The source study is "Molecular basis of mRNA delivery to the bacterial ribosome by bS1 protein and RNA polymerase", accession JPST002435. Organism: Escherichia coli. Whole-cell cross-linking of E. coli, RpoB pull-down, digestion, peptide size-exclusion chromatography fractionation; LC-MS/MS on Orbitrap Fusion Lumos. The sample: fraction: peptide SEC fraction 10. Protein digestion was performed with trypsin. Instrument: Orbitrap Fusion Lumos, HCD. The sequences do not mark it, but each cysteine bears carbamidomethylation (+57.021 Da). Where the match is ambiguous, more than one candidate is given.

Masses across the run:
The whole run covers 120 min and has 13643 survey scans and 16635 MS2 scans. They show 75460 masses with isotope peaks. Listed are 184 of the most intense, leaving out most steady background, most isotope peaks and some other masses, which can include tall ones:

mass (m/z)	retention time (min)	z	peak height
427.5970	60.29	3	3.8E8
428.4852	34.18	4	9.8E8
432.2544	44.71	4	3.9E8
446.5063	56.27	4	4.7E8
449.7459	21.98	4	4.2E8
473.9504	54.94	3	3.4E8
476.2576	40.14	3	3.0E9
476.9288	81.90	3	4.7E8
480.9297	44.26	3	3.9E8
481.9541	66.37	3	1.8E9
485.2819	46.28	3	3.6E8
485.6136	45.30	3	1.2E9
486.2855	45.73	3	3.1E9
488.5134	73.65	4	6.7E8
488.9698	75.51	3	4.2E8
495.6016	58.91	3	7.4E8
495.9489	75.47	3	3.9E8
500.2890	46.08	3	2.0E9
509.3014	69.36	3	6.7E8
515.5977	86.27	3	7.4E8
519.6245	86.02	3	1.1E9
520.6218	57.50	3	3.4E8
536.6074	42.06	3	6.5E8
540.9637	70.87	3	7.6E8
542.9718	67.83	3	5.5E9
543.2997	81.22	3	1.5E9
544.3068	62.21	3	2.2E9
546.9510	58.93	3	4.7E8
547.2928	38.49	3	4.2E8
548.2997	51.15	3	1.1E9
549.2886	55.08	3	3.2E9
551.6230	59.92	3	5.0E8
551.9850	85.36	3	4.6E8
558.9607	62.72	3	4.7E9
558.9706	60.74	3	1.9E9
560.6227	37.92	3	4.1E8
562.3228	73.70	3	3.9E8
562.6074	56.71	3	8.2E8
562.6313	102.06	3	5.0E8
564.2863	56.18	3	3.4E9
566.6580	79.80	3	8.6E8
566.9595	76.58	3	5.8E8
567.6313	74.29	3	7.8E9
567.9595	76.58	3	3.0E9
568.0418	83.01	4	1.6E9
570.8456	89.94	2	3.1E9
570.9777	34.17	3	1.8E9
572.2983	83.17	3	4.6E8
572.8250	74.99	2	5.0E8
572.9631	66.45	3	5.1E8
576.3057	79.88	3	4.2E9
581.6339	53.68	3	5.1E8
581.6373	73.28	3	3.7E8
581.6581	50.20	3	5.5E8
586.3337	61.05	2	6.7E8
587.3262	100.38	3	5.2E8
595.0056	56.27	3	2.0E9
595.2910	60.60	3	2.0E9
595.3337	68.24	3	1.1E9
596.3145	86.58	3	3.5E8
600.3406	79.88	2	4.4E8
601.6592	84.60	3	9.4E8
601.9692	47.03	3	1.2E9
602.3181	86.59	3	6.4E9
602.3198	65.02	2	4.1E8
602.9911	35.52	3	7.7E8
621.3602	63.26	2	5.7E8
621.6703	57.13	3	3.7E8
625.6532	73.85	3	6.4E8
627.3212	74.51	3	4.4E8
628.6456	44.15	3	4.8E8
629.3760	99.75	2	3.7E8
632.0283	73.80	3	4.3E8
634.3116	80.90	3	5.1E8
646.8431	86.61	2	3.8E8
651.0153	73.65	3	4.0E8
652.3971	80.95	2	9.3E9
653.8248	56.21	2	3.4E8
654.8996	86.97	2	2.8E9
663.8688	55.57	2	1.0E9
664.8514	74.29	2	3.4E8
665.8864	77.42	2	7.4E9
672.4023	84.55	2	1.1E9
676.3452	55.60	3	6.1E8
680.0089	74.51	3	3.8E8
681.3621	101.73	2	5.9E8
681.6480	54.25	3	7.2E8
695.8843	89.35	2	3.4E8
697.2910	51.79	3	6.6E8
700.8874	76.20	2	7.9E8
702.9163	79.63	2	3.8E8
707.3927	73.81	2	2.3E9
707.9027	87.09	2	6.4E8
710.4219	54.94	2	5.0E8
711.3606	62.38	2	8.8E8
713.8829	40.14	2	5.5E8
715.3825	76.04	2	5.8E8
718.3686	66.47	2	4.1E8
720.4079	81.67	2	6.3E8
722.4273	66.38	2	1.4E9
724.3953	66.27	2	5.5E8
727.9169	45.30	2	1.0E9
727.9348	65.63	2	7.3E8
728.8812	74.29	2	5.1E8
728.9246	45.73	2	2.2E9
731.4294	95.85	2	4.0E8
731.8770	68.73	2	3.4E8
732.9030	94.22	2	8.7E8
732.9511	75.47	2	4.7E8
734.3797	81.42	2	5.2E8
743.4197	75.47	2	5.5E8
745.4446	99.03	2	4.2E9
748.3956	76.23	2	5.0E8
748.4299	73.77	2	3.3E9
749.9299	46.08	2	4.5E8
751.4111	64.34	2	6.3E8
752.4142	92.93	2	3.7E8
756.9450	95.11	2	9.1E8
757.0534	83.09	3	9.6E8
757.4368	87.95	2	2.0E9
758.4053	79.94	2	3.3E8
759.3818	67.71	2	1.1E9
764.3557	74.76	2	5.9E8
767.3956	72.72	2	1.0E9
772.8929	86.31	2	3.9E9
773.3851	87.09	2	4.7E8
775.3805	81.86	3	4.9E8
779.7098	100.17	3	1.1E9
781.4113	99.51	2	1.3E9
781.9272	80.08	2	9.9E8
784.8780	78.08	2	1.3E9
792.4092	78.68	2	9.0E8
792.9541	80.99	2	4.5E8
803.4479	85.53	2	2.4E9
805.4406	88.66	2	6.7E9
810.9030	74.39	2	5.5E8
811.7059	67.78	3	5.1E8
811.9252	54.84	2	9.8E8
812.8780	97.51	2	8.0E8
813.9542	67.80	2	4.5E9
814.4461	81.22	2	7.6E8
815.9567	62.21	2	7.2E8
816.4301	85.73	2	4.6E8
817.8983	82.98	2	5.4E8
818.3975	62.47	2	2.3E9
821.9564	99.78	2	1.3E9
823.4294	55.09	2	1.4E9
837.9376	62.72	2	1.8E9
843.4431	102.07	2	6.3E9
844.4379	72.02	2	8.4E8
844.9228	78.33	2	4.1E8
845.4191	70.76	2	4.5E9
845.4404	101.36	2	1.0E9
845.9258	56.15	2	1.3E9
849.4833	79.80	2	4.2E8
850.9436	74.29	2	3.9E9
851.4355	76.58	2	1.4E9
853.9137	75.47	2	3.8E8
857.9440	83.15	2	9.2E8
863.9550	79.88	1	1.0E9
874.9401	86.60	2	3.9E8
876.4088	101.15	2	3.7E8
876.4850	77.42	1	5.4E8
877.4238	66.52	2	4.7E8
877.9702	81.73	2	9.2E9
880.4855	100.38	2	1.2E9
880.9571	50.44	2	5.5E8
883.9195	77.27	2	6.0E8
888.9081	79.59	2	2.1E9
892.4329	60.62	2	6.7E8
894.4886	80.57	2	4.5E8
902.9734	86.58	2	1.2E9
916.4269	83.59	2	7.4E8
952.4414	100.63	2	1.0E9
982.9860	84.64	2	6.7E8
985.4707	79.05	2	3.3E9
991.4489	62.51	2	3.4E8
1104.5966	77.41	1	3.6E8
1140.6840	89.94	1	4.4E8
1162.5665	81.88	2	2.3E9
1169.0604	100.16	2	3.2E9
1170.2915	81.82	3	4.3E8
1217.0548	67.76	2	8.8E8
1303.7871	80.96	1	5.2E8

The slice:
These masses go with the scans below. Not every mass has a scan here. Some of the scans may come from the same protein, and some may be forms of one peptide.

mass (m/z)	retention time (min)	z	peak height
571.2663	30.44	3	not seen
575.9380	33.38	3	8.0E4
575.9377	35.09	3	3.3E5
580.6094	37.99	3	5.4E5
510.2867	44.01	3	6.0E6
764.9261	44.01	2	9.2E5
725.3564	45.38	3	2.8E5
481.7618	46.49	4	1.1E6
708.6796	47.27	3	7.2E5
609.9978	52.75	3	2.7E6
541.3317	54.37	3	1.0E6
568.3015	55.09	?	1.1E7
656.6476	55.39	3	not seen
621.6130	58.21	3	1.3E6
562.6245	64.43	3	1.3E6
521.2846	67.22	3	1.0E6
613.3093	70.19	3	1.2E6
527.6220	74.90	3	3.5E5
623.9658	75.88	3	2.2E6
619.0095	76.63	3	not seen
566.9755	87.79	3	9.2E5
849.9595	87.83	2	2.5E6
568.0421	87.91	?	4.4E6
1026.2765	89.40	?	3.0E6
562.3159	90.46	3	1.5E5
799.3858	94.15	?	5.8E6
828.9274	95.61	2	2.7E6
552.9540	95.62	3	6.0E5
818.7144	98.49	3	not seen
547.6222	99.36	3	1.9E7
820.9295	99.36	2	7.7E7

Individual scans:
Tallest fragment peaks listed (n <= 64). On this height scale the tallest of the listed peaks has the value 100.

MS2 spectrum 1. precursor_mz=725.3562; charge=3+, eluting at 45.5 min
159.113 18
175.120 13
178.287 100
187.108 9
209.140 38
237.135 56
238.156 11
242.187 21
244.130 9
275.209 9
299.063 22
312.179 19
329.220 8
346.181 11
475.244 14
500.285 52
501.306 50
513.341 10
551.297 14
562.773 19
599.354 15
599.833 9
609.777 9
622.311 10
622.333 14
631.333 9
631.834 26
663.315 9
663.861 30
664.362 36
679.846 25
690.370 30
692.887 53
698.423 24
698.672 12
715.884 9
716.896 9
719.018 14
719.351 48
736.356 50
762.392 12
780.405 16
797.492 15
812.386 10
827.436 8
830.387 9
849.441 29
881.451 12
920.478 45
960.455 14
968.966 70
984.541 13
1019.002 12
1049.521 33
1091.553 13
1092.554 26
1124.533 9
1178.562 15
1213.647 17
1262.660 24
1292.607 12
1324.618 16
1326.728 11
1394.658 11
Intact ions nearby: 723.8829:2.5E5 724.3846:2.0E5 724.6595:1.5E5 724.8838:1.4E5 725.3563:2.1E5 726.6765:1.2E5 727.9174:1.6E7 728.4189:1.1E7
Plausible peptides:
#1 HVSVQASATNEEAINFYHR via the M+1 peak: confident, 99%
From: Ubiquinone biosynthesis protein UbiU (ubiU, P45527)
Ions assigned: 175.12 (y1) | 312.18 (y2) | 475.24 (y3) | 622.31 (y4) | 736.36 (y5) | 849.44 (y6) | 920.48 (y7) | 1049.52 (y8) | 1178.56 (y9) | 1292.61 (y10) | 968.97 (y17(2+)) | 237.14 (b2) | 551.30 (b5) | 622.33 (b6) | 780.41 (b8) | 881.45 (b9) | 1124.53 (b11) | 562.77 (b11(2+)) | 1324.62 (b13) | 719.35 (b14(2+)) | 960.46 (y17-NH3(2+)) | 346.18 (b7-H2O(2+)) | 762.39 (b8-H2O) | 209.14 (a2) | 719.02 (p-H2O(3+)) | 159.11 (int(VS-CO)) | 187.11 (int(VS))

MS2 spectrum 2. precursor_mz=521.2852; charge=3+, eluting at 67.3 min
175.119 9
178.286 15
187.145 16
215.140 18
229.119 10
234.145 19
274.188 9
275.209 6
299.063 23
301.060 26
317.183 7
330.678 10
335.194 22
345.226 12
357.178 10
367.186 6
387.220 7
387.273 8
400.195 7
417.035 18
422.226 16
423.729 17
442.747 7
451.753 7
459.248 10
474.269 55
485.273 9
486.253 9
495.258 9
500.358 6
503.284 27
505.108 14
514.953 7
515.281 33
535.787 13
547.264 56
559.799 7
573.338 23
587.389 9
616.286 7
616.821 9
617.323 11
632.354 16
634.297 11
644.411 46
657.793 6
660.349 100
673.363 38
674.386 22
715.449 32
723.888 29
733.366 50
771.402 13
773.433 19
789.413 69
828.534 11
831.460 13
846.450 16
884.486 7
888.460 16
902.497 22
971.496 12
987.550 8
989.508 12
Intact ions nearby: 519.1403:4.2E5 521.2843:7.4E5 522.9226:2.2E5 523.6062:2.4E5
Plausible peptides:
#1 RGGEFIIDTVEAVR: confident, 99%
From: Protein-L-isoaspartate O-methyltransferase (pcm, P0A7A6)
Ions assigned: 175.12 (y1) | 274.19 (y2) | 345.23 (y3) | 474.27 (y4) | 573.34 (y5) | 674.39 (y6) | 789.41 (y7) | 902.50 (y8) | 451.75 (y8(2+)) | 400.20 (b4) | 547.26 (b5) | 660.35 (b6) | 330.68 (b6(2+)) | 773.43 (b7) | 387.22 (b7(2+)) | 888.46 (b8) | 989.51 (b9) | 495.26 (b9(2+)) | 771.40 (y7-H2O) | 884.49 (y8-H2O) | 442.75 (y8-H2O(2+)) | 971.50 (b9-H2O) | 486.25 (b9-H2O(2+)) | 535.79 (b10-H2O(2+)) | 632.35 (a6) | 515.28 (p-H2O(3+)) | 229.12 (int(ID)) | 503.28 (int(EFII))

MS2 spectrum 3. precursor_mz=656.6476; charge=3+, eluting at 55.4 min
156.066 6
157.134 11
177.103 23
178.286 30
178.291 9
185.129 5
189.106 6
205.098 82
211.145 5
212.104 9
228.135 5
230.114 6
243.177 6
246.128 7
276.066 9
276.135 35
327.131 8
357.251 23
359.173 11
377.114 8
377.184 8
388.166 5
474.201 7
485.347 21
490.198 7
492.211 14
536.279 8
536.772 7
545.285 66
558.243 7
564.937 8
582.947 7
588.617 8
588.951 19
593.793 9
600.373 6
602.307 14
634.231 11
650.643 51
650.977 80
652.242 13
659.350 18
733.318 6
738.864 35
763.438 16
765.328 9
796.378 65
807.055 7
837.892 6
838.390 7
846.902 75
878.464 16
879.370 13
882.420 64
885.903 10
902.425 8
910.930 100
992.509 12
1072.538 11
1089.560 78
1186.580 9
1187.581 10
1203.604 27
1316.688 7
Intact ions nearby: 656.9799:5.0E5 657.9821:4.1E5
Plausible peptides:
#1 FGATDCINPNDYDKPIK: confident, 99%
From: S-(hydroxymethyl)glutathione dehydrogenase (frmA, Q8X5J4)
Ions assigned: 357.25 (y3) | 485.35 (y4) | 243.18 (y4(2+)) | 600.37 (y5) | 763.44 (y6) | 878.46 (y7) | 992.51 (y8) | 1089.56 (y9) | 545.29 (y9(2+)) | 1203.60 (y10) | 602.31 (y10(2+)) | 1316.69 (y11) | 738.86 (y12(2+)) | 796.38 (y13(2+)) | 846.90 (y14(2+)) | 564.94 (y14(3+)) | 882.42 (y15(2+)) | 588.62 (y15(3+)) | 910.93 (y16(2+)) | 205.10 (b2) | 276.14 (b3) | 377.18 (b4) | 492.21 (b5) | 652.24 (b6) | 765.33 (b7) | 879.37 (b8) | 1072.54 (y9-NH3) | 536.28 (y9-H2O(2+)) | 536.77 (y9-NH3(2+)) | 1186.58 (y10-NH3) | 593.79 (y10-NH3(2+)) | 837.89 (y14-H2O(2+)) | 838.39 (y14-NH3(2+)) | 902.43 (y16-NH3(2+)) | 359.17 (b4-H2O) | 474.20 (b5-H2O) | 634.23 (b6-H2O) | 177.10 (a2) | 650.64 (p-H2O(3+)) | 650.98 (p-NH3(3+)) | 211.15 (int(PI)) | 212.10 (int(NP)) | 228.14 (int(IN)) | 230.11 (int(GAT)) | 276.07 (int(DC)) | 327.13 (int(PND)) | 377.11 (int(TDC)) | 388.17 (int(CIN)) | 490.20 (int(TDCI)) | 733.32 (int(PNDYDK)) | 1187.58 (y10-NH3 isotope)

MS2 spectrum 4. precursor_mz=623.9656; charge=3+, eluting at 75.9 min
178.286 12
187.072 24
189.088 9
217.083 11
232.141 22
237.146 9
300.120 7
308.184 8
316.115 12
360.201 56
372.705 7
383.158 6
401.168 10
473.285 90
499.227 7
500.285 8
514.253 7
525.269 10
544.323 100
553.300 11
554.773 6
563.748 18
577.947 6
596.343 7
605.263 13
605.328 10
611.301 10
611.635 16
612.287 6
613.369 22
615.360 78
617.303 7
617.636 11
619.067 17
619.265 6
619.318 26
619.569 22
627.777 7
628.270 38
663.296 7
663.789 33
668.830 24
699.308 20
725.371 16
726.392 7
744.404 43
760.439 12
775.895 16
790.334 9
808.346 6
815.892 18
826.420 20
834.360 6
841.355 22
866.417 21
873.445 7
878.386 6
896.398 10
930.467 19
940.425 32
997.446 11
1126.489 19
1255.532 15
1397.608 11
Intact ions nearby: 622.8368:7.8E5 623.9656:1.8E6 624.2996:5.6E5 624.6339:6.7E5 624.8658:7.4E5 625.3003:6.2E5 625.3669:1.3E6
Plausible peptides:
#1 DTTTIIDGVGEEAAIQGR plus an aluminium ion in place of three protons (+23.958 Da), site not determined: probable, 90%
From: Chaperonin GroEL (groEL, P0A6F7)
Ions assigned: 232.14 (y2) | 360.20 (y3) | 473.29 (y4) | 237.15 (y4(2+)) | 544.32 (y5) | 615.36 (y6) | 308.18 (y6(2+)) | 744.40 (y7) | 372.71 (y7(2+)) | 873.45 (y8) | 930.47 (y9) | 217.08 (b2) | 841.36 (b8) | 940.43 (b9) | 997.45 (b10) | 1126.49 (b11) | 1255.53 (b12) | 1397.61 (b14) | 726.39 (y7-H2O) | 300.12 (b3-H2O) | 401.17 (b4-H2O) | 514.25 (b5-H2O) | 189.09 (a2) | 187.07 (int(GE)) | 316.12 (int(GEE))

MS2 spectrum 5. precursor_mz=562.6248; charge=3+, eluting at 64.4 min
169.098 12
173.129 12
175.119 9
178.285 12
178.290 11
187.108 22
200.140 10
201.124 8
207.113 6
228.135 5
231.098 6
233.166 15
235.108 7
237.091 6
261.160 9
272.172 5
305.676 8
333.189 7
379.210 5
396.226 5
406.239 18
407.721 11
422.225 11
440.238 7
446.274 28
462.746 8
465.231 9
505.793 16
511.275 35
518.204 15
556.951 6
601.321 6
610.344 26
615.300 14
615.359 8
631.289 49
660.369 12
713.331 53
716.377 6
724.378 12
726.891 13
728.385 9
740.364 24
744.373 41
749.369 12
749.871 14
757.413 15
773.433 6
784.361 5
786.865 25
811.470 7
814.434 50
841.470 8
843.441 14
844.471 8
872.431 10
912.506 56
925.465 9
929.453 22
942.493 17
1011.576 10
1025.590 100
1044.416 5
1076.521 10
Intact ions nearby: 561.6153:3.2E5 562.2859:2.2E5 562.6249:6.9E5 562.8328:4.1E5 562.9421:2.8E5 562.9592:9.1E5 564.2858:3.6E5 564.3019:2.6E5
Plausible peptides:
#1 RMDDLLQGFVAQHR: confident, 99%
From: Pyrimidine/purine nucleotide 5'-monophosphate nucleosidase (ppnN, P0ADS0)
Ions assigned: 175.12 (y1) | 440.24 (y3) | 511.28 (y4) | 610.34 (y5) | 305.68 (y5(2+)) | 757.41 (y6) | 379.21 (y6(2+)) | 814.43 (y7) | 407.72 (y7(2+)) | 942.49 (y8) | 518.20 (b4) | 631.29 (b5) | 744.37 (b6) | 872.43 (b7) | 929.45 (b8) | 465.23 (b8(2+)) | 1076.52 (b9) | 422.23 (y3-H2O) | 925.47 (y8-NH3) | 615.30 (b11-NH3(2+)) | 716.38 (a6) | 556.95 (p-NH3(3+))

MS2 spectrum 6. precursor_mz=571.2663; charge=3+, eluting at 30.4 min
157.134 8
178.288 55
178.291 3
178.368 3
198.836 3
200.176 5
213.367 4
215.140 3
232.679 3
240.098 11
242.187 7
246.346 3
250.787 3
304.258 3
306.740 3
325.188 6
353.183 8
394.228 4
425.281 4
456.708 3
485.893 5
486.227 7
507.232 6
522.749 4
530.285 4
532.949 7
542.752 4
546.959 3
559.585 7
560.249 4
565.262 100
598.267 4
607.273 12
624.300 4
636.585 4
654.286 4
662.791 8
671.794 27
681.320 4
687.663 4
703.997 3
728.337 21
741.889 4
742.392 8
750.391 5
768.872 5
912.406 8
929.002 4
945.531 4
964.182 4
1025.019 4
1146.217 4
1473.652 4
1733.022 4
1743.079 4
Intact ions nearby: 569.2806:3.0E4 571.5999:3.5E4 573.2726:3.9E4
Plausible peptides:
#1 QQIEEATSDYDREK: probable, 90%
From: Chaperonin GroEL (groEL, P0A6F7)
Ions assigned: 912.41 (y7) | 456.71 (y7(2+)) | 507.23 (y8(2+)) | 542.75 (y9(2+)) | 607.27 (y10(2+)) | 671.79 (y11(2+)) | 728.34 (y12(2+)) | 485.89 (y12(3+)) | 598.27 (y10-H2O(2+)) | 662.79 (y11-H2O(2+)) | 240.10 (b2-NH3) | 353.18 (b3-NH3) | 681.32 (b6-H2O) | 565.26 (p-H2O(3+)) | 486.23 (y12(3+) isotope)

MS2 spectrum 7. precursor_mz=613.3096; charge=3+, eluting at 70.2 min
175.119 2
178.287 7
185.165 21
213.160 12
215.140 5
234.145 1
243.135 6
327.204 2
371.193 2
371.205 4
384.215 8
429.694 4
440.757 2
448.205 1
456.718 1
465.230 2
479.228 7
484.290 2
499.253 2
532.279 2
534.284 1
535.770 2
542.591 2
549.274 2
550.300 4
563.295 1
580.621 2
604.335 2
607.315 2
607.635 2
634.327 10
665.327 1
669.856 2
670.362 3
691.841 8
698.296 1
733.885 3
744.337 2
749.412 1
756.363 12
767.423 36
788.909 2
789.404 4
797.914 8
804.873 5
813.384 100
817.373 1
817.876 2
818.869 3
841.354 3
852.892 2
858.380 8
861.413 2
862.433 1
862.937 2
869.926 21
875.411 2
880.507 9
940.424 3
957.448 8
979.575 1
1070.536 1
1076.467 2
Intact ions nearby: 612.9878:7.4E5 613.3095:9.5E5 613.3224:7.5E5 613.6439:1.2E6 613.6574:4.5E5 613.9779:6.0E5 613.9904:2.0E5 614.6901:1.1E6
Plausible peptides:
#1 VLNEDGLRFEDEFVR: confident, 99%
From: UDP-3-O-acyl-N-acetylglucosamine deacetylase (lpxC, P0A727)
Ions assigned: 175.12 (y1) | 550.30 (y4) | 665.33 (y5) | 549.27 (y8(2+)) | 634.33 (y10(2+)) | 691.84 (y11(2+)) | 756.36 (y12(2+)) | 813.38 (y13(2+)) | 542.59 (y13(3+)) | 869.93 (y14(2+)) | 213.16 (b2) | 327.20 (b3) | 804.87 (y13-NH3(2+)) | 861.41 (y14-NH3(2+)) | 185.17 (a2) | 607.64 (p-NH3(3+))
Another precursor seems to contribute: LEQQMNNVLPWLHSK (3+, m/z 612.99): 234.15 (y2) | 243.14 (b2) | 371.19 (b3) | 371.21 (y3) | 484.29 (y4) | 499.25 (b4) | 744.34 (b6) | 767.42 (y6) | 858.38 (b7) | 880.51 (y7) | 957.45 (b8) | 979.58 (y8) | 1070.54 (b9)

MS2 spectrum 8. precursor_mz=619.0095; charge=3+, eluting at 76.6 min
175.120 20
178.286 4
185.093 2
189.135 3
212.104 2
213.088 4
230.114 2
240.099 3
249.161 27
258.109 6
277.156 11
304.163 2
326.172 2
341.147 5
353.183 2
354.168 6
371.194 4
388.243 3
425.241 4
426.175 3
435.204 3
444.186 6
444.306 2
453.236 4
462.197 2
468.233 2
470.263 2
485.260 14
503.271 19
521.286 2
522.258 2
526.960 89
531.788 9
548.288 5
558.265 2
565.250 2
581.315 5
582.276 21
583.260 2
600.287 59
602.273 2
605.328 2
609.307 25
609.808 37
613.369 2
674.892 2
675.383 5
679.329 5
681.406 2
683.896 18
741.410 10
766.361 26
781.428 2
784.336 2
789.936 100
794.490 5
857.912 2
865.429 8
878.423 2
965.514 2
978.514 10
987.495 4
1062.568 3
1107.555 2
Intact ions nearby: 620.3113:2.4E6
Plausible peptides:
#1 LYPDQPVEVLAADLRR: probable, 90%
From: Pyrimidine/purine nucleotide 5'-monophosphate nucleosidase (ppnN, P0ADS0)
Ions assigned: 175.12 (y1) | 444.31 (y3) | 683.90 (y12(2+)) | 741.41 (y13(2+)) | 789.94 (y14(2+)) | 526.96 (y14(3+)) | 581.32 (y15(3+)) | 277.16 (b2) | 674.89 (y12-H2O(2+)) | 675.38 (y12-NH3(2+)) | 781.43 (y14-NH3(2+)) | 249.16 (a2) | 258.11 (int(AAD)) | 326.17 (int(PVE)) | 341.15 (int(PDQ)) | 371.19 (int(LAAD)) | 425.24 (int(PVEV))

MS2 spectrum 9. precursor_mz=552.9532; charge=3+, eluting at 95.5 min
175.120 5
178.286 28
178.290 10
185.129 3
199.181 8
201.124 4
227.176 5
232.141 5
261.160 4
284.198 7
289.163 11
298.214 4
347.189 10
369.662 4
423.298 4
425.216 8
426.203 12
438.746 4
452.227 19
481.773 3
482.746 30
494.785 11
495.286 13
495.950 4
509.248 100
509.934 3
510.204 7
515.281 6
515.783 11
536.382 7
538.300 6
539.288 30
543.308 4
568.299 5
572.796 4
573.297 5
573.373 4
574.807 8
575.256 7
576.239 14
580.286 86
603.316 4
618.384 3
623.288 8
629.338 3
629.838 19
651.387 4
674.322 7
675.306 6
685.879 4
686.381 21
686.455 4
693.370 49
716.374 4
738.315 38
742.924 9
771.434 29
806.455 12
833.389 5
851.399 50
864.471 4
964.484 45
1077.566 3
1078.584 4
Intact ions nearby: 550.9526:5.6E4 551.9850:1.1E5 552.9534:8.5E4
Plausible peptides:
#1 M(+15.99)GAYAIDLLLAGYGGR: confident, 99%
From: ATP-dependent 6-phosphofructokinase isozyme 1 (pfkA, P0A797)
Ions assigned: 175.12 (y1) | 232.14 (y2) | 289.16 (y3) | 452.23 (y4) | 509.25 (y5) | 580.29 (y6) | 693.37 (y7) | 347.19 (y7(2+)) | 806.46 (y8) | 510.20 (b5) | 623.29 (b6) | 738.32 (b7) | 851.40 (b8) | 964.48 (b9) | 1077.57 (b10) | 674.32 (b7-CH4SO) | 833.39 (b8-H2O) | 185.13 (int(AI)) | 199.18 (int(LL-CO)) | 227.18 (int(LL)) | 298.21 (int(LLA))

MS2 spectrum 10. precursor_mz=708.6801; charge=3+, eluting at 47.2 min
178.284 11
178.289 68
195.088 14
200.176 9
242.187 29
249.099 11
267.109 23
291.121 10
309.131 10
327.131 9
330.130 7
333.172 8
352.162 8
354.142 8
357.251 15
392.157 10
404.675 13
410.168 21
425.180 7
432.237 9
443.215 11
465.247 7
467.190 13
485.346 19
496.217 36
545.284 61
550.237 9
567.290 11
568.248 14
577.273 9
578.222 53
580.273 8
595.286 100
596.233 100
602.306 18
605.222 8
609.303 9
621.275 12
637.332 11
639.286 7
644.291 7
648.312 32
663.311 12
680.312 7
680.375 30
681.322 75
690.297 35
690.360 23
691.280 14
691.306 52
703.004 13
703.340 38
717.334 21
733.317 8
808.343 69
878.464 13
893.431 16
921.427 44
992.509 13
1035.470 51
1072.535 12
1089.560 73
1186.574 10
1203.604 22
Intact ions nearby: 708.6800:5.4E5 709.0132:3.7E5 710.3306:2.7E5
Relative to scan 3, this peptide measures about 156.10 Da heavier. Recurring here: that scan's y3, y4, y7, y8, y9, y9(2+), y10 and y10(2+). Shifted by that mass: that scan's b3 to 432.24 (b4 here), b5 to 648.31 (b6 here), b6 to 808.34 (b7 here), b7 to 921.43 (b8 here), b8 to 1035.47 (b9 here).
Plausible peptides:
#1 RFGATDCINPNDYDKPIK: confident, 99%
From: S-(hydroxymethyl)glutathione dehydrogenase (frmA, Q8X5J4)
Ions assigned: 357.25 (y3) | 485.35 (y4) | 878.46 (y7) | 992.51 (y8) | 1089.56 (y9) | 545.28 (y9(2+)) | 1203.60 (y10) | 602.31 (y10(2+)) | 432.24 (b4) | 648.31 (b6) | 808.34 (b7) | 404.68 (b7(2+)) | 921.43 (b8) | 1035.47 (b9) | 242.19 (y2-H2O) | 1072.54 (y9-NH3) | 1186.57 (y10-NH3) | 893.43 (a8) | 703.00 (p-NH3(3+)) | 327.13 (int(PND)) | 605.22 (int(PNDYD)) | 733.32 (int(PNDYDK))

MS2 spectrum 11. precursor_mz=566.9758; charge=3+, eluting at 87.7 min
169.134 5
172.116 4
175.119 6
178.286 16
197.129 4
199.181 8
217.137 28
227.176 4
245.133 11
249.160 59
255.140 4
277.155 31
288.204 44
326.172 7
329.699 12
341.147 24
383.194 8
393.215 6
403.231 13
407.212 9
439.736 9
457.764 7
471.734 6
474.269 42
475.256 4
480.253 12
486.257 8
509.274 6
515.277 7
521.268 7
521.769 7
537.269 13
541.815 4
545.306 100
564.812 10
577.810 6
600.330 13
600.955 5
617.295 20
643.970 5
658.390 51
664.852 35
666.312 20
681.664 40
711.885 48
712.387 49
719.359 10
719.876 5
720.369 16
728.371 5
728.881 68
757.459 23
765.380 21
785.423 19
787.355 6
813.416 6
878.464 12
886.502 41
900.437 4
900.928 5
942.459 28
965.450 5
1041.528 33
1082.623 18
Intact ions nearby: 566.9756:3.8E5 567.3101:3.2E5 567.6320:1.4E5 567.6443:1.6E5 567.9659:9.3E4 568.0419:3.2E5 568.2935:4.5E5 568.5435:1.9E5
Relative to scan 8, the neutral mass is about 156.10 Da lighter. Shared peaks include that scan's b2 and y1. Shifted by that mass, divided by the ion's charge: that scan's y3 to 288.20 (y2 here), y14(2+) to 711.89 (y13(2+) here).
Plausible peptides:
#1 LYPDQPVEVLAADLR: confident, 99%
From: Pyrimidine/purine nucleotide 5'-monophosphate nucleosidase (ppnN, P0ADS0)
Ions assigned: 175.12 (y1) | 288.20 (y2) | 403.23 (y3) | 474.27 (y4) | 545.31 (y5) | 658.39 (y6) | 329.70 (y6(2+)) | 757.46 (y7) | 886.50 (y8) | 1082.62 (y10) | 541.82 (y10(2+)) | 711.89 (y13(2+)) | 277.16 (b2) | 617.30 (b5) | 813.42 (b7) | 942.46 (b8) | 1041.53 (b9) | 249.16 (a2) | 785.42 (a7) | 169.13 (int(PV-CO)) | 197.13 (int(PV)) | 326.17 (int(PVE)) | 341.15 (int(PDQ)) | 537.27 (int(PDQPV)) | 666.31 (int(PDQPVE)) | 712.39 (y13(2+) isotope)

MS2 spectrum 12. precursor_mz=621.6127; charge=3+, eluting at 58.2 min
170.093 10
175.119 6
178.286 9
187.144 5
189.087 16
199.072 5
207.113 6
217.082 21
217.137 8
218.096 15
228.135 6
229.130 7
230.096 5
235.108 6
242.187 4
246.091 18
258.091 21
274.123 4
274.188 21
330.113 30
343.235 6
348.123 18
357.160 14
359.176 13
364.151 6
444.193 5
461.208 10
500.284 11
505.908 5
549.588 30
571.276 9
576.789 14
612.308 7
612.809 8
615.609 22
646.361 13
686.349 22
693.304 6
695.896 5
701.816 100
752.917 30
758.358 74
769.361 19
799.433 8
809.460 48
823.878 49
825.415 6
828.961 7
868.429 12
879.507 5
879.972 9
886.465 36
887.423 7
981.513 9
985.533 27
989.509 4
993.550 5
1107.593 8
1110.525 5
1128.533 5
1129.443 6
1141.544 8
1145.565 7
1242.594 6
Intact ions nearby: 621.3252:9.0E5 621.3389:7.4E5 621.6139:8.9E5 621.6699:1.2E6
Plausible peptides:
#1 DTMLCTCLVNEHDVR: confident, 99%
From: UDP-3-O-acyl-N-acetylglucosamine deacetylase (lpxC, P0A727)
Ions assigned: 175.12 (y1) | 274.19 (y2) | 769.36 (y6) | 868.43 (y7) | 981.51 (y8) | 1141.54 (y9) | 571.28 (y9(2+)) | 1242.59 (y10) | 701.82 (y11(2+)) | 758.36 (y12(2+)) | 505.91 (y12(3+)) | 823.88 (y13(2+)) | 549.59 (y13(3+)) | 217.08 (b2) | 348.12 (b3) | 461.21 (b4) | 693.30 (y11-NH3(2+)) | 199.07 (b2-H2O) | 330.11 (b3-H2O) | 189.09 (a2) | 615.61 (p-H2O(3+)) | 274.12 (int(LC))
Another precursor seems to contribute: NMINVALNNGTLQHPVK (3+, m/z 621.67): 246.09 (b2) | 343.24 (y3) | 359.18 (b3) | 879.51 (y8) | 993.55 (y9) | 1107.59 (y10)

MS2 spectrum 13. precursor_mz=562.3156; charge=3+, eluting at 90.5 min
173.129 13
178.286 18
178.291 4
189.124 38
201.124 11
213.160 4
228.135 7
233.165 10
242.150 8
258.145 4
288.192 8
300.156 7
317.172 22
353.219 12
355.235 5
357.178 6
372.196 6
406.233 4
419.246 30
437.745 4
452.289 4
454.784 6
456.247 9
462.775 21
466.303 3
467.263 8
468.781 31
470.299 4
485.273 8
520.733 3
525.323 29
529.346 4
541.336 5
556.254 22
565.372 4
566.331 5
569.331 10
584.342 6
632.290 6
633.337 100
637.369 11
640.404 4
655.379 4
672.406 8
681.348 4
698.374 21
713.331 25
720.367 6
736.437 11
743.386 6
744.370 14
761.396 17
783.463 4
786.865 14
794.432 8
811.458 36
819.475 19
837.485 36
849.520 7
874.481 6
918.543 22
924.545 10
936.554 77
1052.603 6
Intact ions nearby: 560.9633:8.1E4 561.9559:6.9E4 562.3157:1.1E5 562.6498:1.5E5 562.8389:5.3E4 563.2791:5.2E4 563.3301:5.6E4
Plausible peptides:
#1 LNEVIELLQPAW(+3.99)QK: likely, 80%
From: Protein YihD (yihD, P0ADQ1), if the peptide is right
Ions assigned: 633.34 (y5) | 317.17 (y5(2+)) | 761.40 (y6) | 874.48 (y7) | 437.75 (y7(2+)) | 228.14 (b2) | 357.18 (b3) | 456.25 (b4) | 569.33 (b5) | 698.37 (b6) | 811.46 (b7) | 924.55 (b8) | 1052.60 (b9) | 258.15 (y2-NH3) | 744.37 (y6-NH3) | 681.35 (b6-NH3) | 794.43 (b7-NH3) | 541.34 (a5) | 783.46 (a7) | 355.24 (int(LLQ)) | 452.29 (int(LLQP))

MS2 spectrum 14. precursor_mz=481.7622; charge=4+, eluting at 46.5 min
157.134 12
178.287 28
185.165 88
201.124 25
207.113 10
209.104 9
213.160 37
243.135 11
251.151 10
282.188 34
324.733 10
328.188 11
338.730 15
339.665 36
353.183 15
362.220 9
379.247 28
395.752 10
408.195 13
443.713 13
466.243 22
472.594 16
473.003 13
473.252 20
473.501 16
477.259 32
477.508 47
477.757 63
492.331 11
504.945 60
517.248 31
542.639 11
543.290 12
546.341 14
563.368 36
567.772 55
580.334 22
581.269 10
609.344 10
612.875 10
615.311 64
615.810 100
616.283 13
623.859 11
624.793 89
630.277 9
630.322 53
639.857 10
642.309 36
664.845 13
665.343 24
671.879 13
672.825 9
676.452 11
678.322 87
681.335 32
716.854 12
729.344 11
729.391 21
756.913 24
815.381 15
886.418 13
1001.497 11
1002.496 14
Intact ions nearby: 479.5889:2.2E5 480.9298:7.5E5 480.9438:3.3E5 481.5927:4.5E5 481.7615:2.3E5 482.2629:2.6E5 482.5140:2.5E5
Plausible peptides:
#1 KLHIAINTFAHPDGYAR: confident, 99%
From: Ubiquinone biosynthesis protein UbiU (ubiU, P45527)
Ions assigned: 466.24 (y4) | 581.27 (y5) | 678.32 (y6) | 339.67 (y6(2+)) | 815.38 (y7) | 408.20 (y7(2+)) | 886.42 (y8) | 443.71 (y8(2+)) | 517.25 (y9(2+)) | 567.77 (y10(2+)) | 624.79 (y11(2+)) | 681.34 (y12(2+)) | 716.85 (y13(2+)) | 379.25 (b3) | 492.33 (b4) | 563.37 (b5) | 282.19 (b5(2+)) | 676.45 (b6) | 338.73 (b6(2+)) | 395.75 (b7(2+)) | 623.86 (b11(2+)) | 616.28 (y11-NH3(2+)) | 672.83 (y12-NH3(2+)) | 362.22 (b3-NH3) | 546.34 (b5-NH3) | 477.26 (p-H2O(4+)) | 477.51 (p-NH3(4+)) | 209.10 (int(AH)) | 251.15 (int(LH)) | 477.76 (p-NH3(4+) isotope)

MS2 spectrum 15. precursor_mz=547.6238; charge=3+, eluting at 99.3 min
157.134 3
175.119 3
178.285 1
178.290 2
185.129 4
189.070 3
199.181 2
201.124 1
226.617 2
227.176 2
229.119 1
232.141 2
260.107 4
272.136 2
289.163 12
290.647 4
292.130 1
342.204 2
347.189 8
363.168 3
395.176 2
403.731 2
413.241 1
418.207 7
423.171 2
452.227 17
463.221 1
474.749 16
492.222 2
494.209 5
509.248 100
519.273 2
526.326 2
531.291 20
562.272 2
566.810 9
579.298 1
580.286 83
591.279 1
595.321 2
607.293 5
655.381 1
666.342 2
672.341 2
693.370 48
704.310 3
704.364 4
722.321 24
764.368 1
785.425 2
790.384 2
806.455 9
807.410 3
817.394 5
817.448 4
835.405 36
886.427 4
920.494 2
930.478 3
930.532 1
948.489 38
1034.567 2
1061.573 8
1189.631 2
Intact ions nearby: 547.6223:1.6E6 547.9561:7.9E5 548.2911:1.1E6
Relative to scan 9, the neutral mass is about 15.99 Da lighter. Shared peaks include that scan's y2, y3, y4, y5, y6, y7, y7(2+) and y8. Moved by the same mass: scan 9's b5 to 494.21, b6 to 607.29, b7 to 722.32, b8 to 835.41, b9 to 948.49.
Plausible peptides:
#1 MGAYAIDLLLAGYGGR: confident, 99%
From: ATP-dependent 6-phosphofructokinase isozyme 1 (pfkA, P0A797)
Ions assigned: 175.12 (y1) | 232.14 (y2) | 289.16 (y3) | 452.23 (y4) | 226.62 (y4(2+)) | 509.25 (y5) | 580.29 (y6) | 290.65 (y6(2+)) | 693.37 (y7) | 347.19 (y7(2+)) | 806.46 (y8) | 403.73 (y8(2+)) | 1034.57 (y10) | 189.07 (b2) | 260.11 (b3) | 423.17 (b4) | 494.21 (b5) | 607.29 (b6) | 722.32 (b7) | 835.41 (b8) | 948.49 (b9) | 1061.57 (b10) | 1189.63 (b12) | 272.14 (y3-NH3) | 492.22 (y5-NH3) | 704.31 (b7-H2O) | 817.39 (b8-H2O) | 930.48 (b9-H2O) | 395.18 (a4) | 579.30 (a6) | 807.41 (a8) | 920.49 (a9) | 157.13 (int(AI-CO)) | 185.13 (int(AI)) | 199.18 (int(LL-CO)) | 227.18 (int(LL)) | 229.12 (int(ID)) | 292.13 (int(GAY)) | 342.20 (int(IDL)) | 363.17 (int(GAYA)) | 413.24 (int(AIDL)) | 463.22 (int(YAID))
Another precursor seems to contribute: SLQVNLVGYFLCAR (3+, m/z 547.29): 201.12 (b2) | 519.27 (y4) | 655.38 (b6) | 666.34 (y5) | 886.43 (y7)

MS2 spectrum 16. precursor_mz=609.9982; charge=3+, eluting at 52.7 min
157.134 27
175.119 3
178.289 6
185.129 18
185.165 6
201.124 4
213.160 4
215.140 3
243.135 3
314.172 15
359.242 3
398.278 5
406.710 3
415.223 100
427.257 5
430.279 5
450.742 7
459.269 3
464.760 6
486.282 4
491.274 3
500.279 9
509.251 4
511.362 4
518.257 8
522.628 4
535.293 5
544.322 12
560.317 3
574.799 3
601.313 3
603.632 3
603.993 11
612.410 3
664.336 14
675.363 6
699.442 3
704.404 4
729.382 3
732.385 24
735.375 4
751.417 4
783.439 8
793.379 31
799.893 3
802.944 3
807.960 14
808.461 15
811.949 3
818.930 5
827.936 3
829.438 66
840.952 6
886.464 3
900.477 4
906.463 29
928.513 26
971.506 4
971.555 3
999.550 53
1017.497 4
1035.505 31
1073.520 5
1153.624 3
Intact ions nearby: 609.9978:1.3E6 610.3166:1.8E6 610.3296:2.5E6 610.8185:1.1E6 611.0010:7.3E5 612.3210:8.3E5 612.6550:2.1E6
Plausible peptides:
#1 KIGVLTSGGDAPGMNAAIR: confident, 99%
From: ATP-dependent 6-phosphofructokinase isozyme 1 (pfkA, P0A797)
Ions assigned: 175.12 (y1) | 359.24 (y3) | 430.28 (y4) | 544.32 (y5) | 675.36 (y6) | 732.39 (y7) | 829.44 (y8) | 415.22 (y8(2+)) | 900.48 (y9) | 450.74 (y9(2+)) | 398.28 (b4) | 511.36 (b5) | 612.41 (b6) | 699.44 (b7) | 928.51 (b10) | 464.76 (b10(2+)) | 999.55 (b11) | 500.28 (b11(2+)) | 1153.62 (b13) | 735.38 (b16(2+)) | 406.71 (y8-NH3(2+)) | 491.27 (b11-H2O(2+)) | 818.93 (b18-NH3(2+)) | 971.56 (a11) | 603.99 (p-H2O(3+)) | 157.13 (int(AI-CO)) | 185.13 (int(AI)) | 185.17 (int(VL-CO)) | 213.16 (int(VL)) | 215.14 (int(LT))

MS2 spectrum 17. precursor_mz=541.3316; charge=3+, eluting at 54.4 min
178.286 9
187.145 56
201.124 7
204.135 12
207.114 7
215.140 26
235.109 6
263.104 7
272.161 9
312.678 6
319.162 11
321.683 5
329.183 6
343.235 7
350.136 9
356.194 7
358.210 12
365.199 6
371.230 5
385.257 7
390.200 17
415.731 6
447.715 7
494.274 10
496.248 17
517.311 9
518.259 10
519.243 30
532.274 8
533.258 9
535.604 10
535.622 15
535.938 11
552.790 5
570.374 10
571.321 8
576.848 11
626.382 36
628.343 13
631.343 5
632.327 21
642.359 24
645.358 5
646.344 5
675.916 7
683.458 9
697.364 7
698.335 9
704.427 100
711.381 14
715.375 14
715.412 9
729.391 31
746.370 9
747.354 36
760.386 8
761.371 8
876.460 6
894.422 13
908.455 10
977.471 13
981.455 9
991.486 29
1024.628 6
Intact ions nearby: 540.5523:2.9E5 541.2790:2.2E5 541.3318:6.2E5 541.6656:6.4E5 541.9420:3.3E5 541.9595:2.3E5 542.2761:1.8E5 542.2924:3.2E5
Plausible peptides:
#1 TLGVVQNNIIGKPIR: confident, 99%
From: Putative uric acid sigma-54-dependent transcriptional regulator UacR (uacR, Q46802)
Ions assigned: 385.26 (y3) | 570.37 (y5) | 683.46 (y6) | 1024.63 (y9) | 576.85 (y10(2+)) | 626.38 (y11(2+)) | 675.92 (y12(2+)) | 704.43 (y13(2+)) | 215.14 (b2) | 272.16 (b3) | 371.23 (b4) | 187.15 (a2) | 343.24 (a4)

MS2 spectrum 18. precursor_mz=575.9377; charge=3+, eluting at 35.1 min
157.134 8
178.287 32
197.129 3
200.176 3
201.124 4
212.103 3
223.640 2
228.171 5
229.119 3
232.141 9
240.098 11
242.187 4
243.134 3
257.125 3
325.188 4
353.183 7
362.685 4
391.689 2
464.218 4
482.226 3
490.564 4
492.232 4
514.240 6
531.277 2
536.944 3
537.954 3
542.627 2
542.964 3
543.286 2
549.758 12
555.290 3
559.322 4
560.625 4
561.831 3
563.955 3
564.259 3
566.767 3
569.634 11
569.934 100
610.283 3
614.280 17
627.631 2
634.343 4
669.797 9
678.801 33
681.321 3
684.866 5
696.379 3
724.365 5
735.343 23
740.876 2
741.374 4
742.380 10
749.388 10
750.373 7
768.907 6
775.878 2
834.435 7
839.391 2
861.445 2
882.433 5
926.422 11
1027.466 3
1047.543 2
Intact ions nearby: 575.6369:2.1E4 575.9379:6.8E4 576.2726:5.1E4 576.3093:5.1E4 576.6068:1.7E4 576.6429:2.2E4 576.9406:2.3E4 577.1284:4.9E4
Compared with scan 6, this peptide measures about 14.01 Da heavier. Shifted by that mass, divided by the ion's charge: that scan's y7 to 926.42, y8(2+) to 514.24, y9(2+) to 549.76, y10(2+) to 614.28, y11(2+) to 678.80.
Plausible peptides:
#1 QQIEEATSDYDRE(+14.02)K: possible, 50%
#2 QQIEEATSDYDR(+14.02)EK: unlikely, 30%
#3 QQIEEATSDYD(+14.02)REK: unlikely, 5%
These differ only in where the modification sits.
From: Chaperonin GroEL (groEL, P0A6F7)
Ions assigned (top candidate): 223.64 (y3(2+)) | 724.37 (y5) | 362.69 (y5(2+)) | 839.39 (y6) | 926.42 (y7) | 1027.47 (y8) | 514.24 (y8(2+)) | 549.76 (y9(2+)) | 614.28 (y10(2+)) | 678.80 (y11(2+)) | 735.34 (y12(2+)) | 490.56 (y12(3+)) | 257.13 (b2) | 543.29 (y4-H2O) | 669.80 (y11-H2O(2+)) | 240.10 (b2-NH3) | 353.18 (b3-NH3) | 482.23 (b4-NH3) | 610.28 (b5-H2O) | 681.32 (b6-H2O) | 569.93 (p-H2O(3+)) | 243.13 (int(IE))

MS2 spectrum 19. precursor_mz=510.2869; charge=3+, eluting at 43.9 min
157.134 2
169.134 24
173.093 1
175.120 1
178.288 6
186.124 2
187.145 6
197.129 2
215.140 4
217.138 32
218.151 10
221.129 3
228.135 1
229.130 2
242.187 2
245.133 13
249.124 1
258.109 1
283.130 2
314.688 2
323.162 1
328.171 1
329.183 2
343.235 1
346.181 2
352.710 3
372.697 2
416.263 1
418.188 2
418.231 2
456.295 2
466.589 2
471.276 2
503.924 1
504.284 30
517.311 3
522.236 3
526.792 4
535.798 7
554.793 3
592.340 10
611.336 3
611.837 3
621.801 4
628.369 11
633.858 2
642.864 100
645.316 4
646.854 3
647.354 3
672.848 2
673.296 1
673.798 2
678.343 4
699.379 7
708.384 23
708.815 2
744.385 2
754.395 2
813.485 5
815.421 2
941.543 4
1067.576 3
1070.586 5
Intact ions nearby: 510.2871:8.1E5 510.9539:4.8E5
Plausible peptides:
#1 LMTLEQGKPLAEAK: confident, 99%
From: Succinate-semialdehyde dehydrogenase [NADP(+)] GabD (gabD, P25526)
Ions assigned: 218.15 (y2) | 418.23 (y4) | 628.37 (y6) | 314.69 (y6(2+)) | 813.49 (y8) | 941.54 (y9) | 471.28 (y9(2+)) | 1070.59 (y10) | 535.80 (y10(2+)) | 592.34 (y11(2+)) | 642.86 (y12(2+)) | 708.38 (y13(2+)) | 245.13 (b2) | 346.18 (b3) | 329.18 (y3-H2O) | 526.79 (y10-H2O(2+)) | 633.86 (y12-H2O(2+)) | 699.38 (y13-H2O(2+)) | 328.17 (b3-H2O) | 647.35 (b12-H2O(2+)) | 217.14 (a2) | 504.28 (p-H2O(3+)) | 186.12 (int(GK)) | 187.15 (int(TL-CO)) | 197.13 (int(TL-H2O)) | 215.14 (int(TL)) | 258.11 (int(EQ))

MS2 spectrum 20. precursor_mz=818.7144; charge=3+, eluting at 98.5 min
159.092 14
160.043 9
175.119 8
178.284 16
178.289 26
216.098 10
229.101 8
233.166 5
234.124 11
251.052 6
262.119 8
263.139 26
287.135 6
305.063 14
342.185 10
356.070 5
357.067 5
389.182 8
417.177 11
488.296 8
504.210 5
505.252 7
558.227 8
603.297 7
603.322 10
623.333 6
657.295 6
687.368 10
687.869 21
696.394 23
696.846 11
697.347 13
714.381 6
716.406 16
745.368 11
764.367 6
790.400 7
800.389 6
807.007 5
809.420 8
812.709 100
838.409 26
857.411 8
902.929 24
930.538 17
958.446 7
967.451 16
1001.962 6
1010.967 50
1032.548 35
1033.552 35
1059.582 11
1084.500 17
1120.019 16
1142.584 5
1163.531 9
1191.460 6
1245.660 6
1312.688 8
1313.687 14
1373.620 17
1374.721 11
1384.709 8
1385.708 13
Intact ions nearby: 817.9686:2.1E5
Plausible peptides:
#1 QSAFSEEWDEWETLLDANKR: confident, 99%
From: Protease 2 (ptrB, P24555)
Ions assigned: 175.12 (y1) | 488.30 (y4) | 603.32 (y5) | 716.41 (y6) | 930.54 (y8) | 1059.58 (y9) | 1245.66 (y10) | 623.33 (y10(2+)) | 745.37 (y12(2+)) | 838.41 (y13(2+)) | 902.93 (y14(2+)) | 967.45 (y15(2+)) | 1010.97 (y16(2+)) | 1084.50 (y17(2+)) | 1120.02 (y18(2+)) | 1163.53 (y19(2+)) | 216.10 (b2) | 287.14 (b3) | 958.45 (y15-H2O(2+)) | 1001.96 (y16-H2O(2+)) | 417.18 (b4-NH3) | 504.21 (b5-NH3) | 1191.46 (b10-H2O) | 812.71 (p-H2O(3+)) | 159.09 (imm. W)

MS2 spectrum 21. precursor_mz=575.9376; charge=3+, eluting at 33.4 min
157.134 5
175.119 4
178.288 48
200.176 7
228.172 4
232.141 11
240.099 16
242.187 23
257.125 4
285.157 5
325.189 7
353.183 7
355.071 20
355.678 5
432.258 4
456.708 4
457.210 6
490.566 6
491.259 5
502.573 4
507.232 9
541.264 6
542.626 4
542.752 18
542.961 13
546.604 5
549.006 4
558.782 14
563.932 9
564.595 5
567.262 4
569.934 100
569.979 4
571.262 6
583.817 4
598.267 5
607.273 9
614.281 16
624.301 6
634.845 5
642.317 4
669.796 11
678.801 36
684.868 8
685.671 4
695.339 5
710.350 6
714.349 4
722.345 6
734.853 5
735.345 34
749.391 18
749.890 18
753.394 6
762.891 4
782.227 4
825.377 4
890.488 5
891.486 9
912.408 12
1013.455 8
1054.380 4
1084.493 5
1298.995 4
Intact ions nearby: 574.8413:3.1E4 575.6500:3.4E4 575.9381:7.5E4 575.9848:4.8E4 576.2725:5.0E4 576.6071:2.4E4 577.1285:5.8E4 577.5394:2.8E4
Relative to scan 6, this peptide measures about 14.01 Da heavier. Shared peaks include scan 6's y7, y7(2+), y8(2+) and y9(2+). Moved by the same mass, divided by the ion's charge: scan 6's y10(2+) to 614.28, y11(2+) to 678.80, y12(2+) to 735.35, y12(3+) to 490.57.
Plausible peptides:
#1 QQIEE(+14.02)ATSDYDREK: likely, 65%
#2 QQIE(+14.02)EATSDYDREK: unlikely, 25%
These differ only in where the modification sits.
From: Chaperonin GroEL (groEL, P0A6F7)
Ions assigned (top candidate): 432.26 (y3) | 710.35 (y5) | 355.68 (y5(2+)) | 825.38 (y6) | 912.41 (y7) | 456.71 (y7(2+)) | 1013.46 (y8) | 507.23 (y8(2+)) | 1084.49 (y9) | 542.75 (y9(2+)) | 614.28 (y10(2+)) | 678.80 (y11(2+)) | 735.35 (y12(2+)) | 490.57 (y12(3+)) | 257.13 (b2) | 642.32 (b5) | 669.80 (y11-H2O(2+)) | 240.10 (b2-NH3) | 353.18 (b3-NH3) | 624.30 (b5-H2O) | 695.34 (b6-H2O) | 569.93 (p-H2O(3+))

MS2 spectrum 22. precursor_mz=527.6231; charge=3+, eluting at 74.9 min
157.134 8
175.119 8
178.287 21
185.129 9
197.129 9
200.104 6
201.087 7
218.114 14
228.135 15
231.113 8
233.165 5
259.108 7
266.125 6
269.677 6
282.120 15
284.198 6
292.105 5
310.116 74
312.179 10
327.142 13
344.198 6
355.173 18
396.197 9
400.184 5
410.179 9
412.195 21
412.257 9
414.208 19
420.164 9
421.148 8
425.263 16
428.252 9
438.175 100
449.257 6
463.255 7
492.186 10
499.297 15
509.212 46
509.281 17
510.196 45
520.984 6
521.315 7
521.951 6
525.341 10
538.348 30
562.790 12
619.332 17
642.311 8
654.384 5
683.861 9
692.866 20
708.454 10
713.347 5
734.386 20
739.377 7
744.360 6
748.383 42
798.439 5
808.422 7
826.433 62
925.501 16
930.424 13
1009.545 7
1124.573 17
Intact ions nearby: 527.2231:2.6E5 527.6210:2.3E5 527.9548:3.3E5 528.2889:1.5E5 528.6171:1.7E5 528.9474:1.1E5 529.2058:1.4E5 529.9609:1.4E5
Plausible peptides: not identified

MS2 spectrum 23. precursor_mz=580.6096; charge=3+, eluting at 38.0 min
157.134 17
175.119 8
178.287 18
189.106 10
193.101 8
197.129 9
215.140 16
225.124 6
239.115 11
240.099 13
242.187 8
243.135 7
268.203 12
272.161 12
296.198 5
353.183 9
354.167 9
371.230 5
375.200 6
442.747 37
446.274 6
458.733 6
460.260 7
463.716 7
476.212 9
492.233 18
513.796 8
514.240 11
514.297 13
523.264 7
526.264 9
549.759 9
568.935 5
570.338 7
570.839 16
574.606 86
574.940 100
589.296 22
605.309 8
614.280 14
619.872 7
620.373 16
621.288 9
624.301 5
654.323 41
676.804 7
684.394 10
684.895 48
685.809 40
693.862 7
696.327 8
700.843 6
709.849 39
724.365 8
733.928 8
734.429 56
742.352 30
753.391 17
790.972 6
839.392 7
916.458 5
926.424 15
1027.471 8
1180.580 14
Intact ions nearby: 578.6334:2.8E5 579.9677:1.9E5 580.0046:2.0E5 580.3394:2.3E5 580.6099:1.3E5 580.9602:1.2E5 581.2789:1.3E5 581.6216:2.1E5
Plausible peptides:
#1 QQIE(+14.02)EATSDYDRE(+14.02)K: possible, 60%
#2 QQIEE(+14.02)ATSDYDRE(+14.02)K: unlikely, 25%
These differ only in where the modification sits.
From: Chaperonin GroEL (groEL, P0A6F7)
Ions assigned (top candidate): 446.27 (y3) | 724.37 (y5) | 839.39 (y6) | 926.42 (y7) | 463.72 (y7(2+)) | 1027.47 (y8) | 514.24 (y8(2+)) | 549.76 (y9(2+)) | 614.28 (y10(2+)) | 685.81 (y11(2+)) | 742.35 (y12(2+)) | 272.16 (y2-H2O) | 676.80 (y11-H2O(2+)) | 239.12 (b2-H2O) | 240.10 (b2-NH3) | 353.18 (b3-NH3) | 624.30 (b5-H2O) | 696.33 (b6-NH3) | 574.61 (p-H2O(3+)) | 574.94 (p-H2O(3+) isotope)

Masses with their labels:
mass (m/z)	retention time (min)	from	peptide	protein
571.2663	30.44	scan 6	QQIEEATSDYDREK	groEL
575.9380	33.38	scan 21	QQIEE(+14.02)ATSDYDREK (site uncertain)	groEL
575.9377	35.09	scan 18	QQIEEATSDYDRE(+14.02)K (site uncertain)	groEL
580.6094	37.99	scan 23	QQIE(+14.02)EATSDYDRE(+14.02)K (site uncertain)	groEL
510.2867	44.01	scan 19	LMTLEQGKPLAEAK	gabD
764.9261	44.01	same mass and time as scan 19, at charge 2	LMTLEQGKPLAEAK	gabD
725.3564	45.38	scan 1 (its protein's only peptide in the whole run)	HVSVQASATNEEAINFYHR via the M+1 peak	ubiU (rests on one peptide)
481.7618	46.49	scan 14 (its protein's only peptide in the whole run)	KLHIAINTFAHPDGYAR	ubiU (rests on one peptide)
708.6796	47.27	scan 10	RFGATDCINPNDYDKPIK	frmA
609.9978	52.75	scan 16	KIGVLTSGGDAPGMNAAIR	pfkA
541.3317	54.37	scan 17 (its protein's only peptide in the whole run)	TLGVVQNNIIGKPIR	uacR (rests on one peptide)
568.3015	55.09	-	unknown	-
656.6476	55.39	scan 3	FGATDCINPNDYDKPIK	frmA
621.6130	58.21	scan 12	DTMLCTCLVNEHDVR	lpxC
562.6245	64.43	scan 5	RMDDLLQGFVAQHR	ppnN
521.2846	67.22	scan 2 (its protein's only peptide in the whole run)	RGGEFIIDTVEAVR	pcm (rests on one peptide)
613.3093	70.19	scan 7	VLNEDGLRFEDEFVR	lpxC
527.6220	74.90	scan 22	unknown	-
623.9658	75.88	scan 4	DTTTIIDGVGEEAAIQGR with an aluminium ion in place of three protons (+23.958 Da); the site is not settled	groEL
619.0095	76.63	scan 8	LYPDQPVEVLAADLRR	ppnN
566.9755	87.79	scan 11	LYPDQPVEVLAADLR	ppnN
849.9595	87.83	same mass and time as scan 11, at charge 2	LYPDQPVEVLAADLR	ppnN
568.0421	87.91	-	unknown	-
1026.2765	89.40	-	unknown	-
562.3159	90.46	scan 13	LNEVIELLQPAW(+3.99)QK (uncertain)	yihD, if the peptide is right
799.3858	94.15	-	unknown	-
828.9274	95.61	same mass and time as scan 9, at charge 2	M(+15.99)GAYAIDLLLAGYGGR	pfkA
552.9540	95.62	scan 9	M(+15.99)GAYAIDLLLAGYGGR	pfkA
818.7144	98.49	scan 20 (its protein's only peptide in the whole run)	QSAFSEEWDEWETLLDANKR	ptrB (rests on one peptide)
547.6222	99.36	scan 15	MGAYAIDLLLAGYGGR	pfkA
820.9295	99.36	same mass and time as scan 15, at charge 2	MGAYAIDLLLAGYGGR	pfkA

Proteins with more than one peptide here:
- Scans 1 and 14: 2 peptides of Ubiquinone biosynthesis protein UbiU (ubiU, P45527). These scans cover residues 60-76 and 113-131 of its 331 residues.
- Scans 3 and 10: 2 peptides of S-(hydroxymethyl)glutathione dehydrogenase (frmA, Q8X5J4). These scans cover residues 229-246 of its 369 residues.
- Scans 4, 6, 18, 21 and 23: 2 peptides of Chaperonin GroEL (groEL, P0A6F7). These scans cover residues 328-345 and 351-364 of its 548 residues.
- Scans 5, 8 and 11: 3 peptides of Pyrimidine/purine nucleotide 5'-monophosphate nucleosidase (ppnN, P0ADS0). These scans cover residues 375-390 and 425-438 of its 454 residues.
- Scans 7 and 12: 2 peptides of UDP-3-O-acyl-N-acetylglucosamine deacetylase (lpxC, P0A727). These scans cover residues 59-73 and 223-237 of its 305 residues.
- Scans 9, 15 and 16: 2 peptides of ATP-dependent 6-phosphofructokinase isozyme 1 (pfkA, P0A797). These scans cover residues 4-22 and 268-283 of its 320 residues.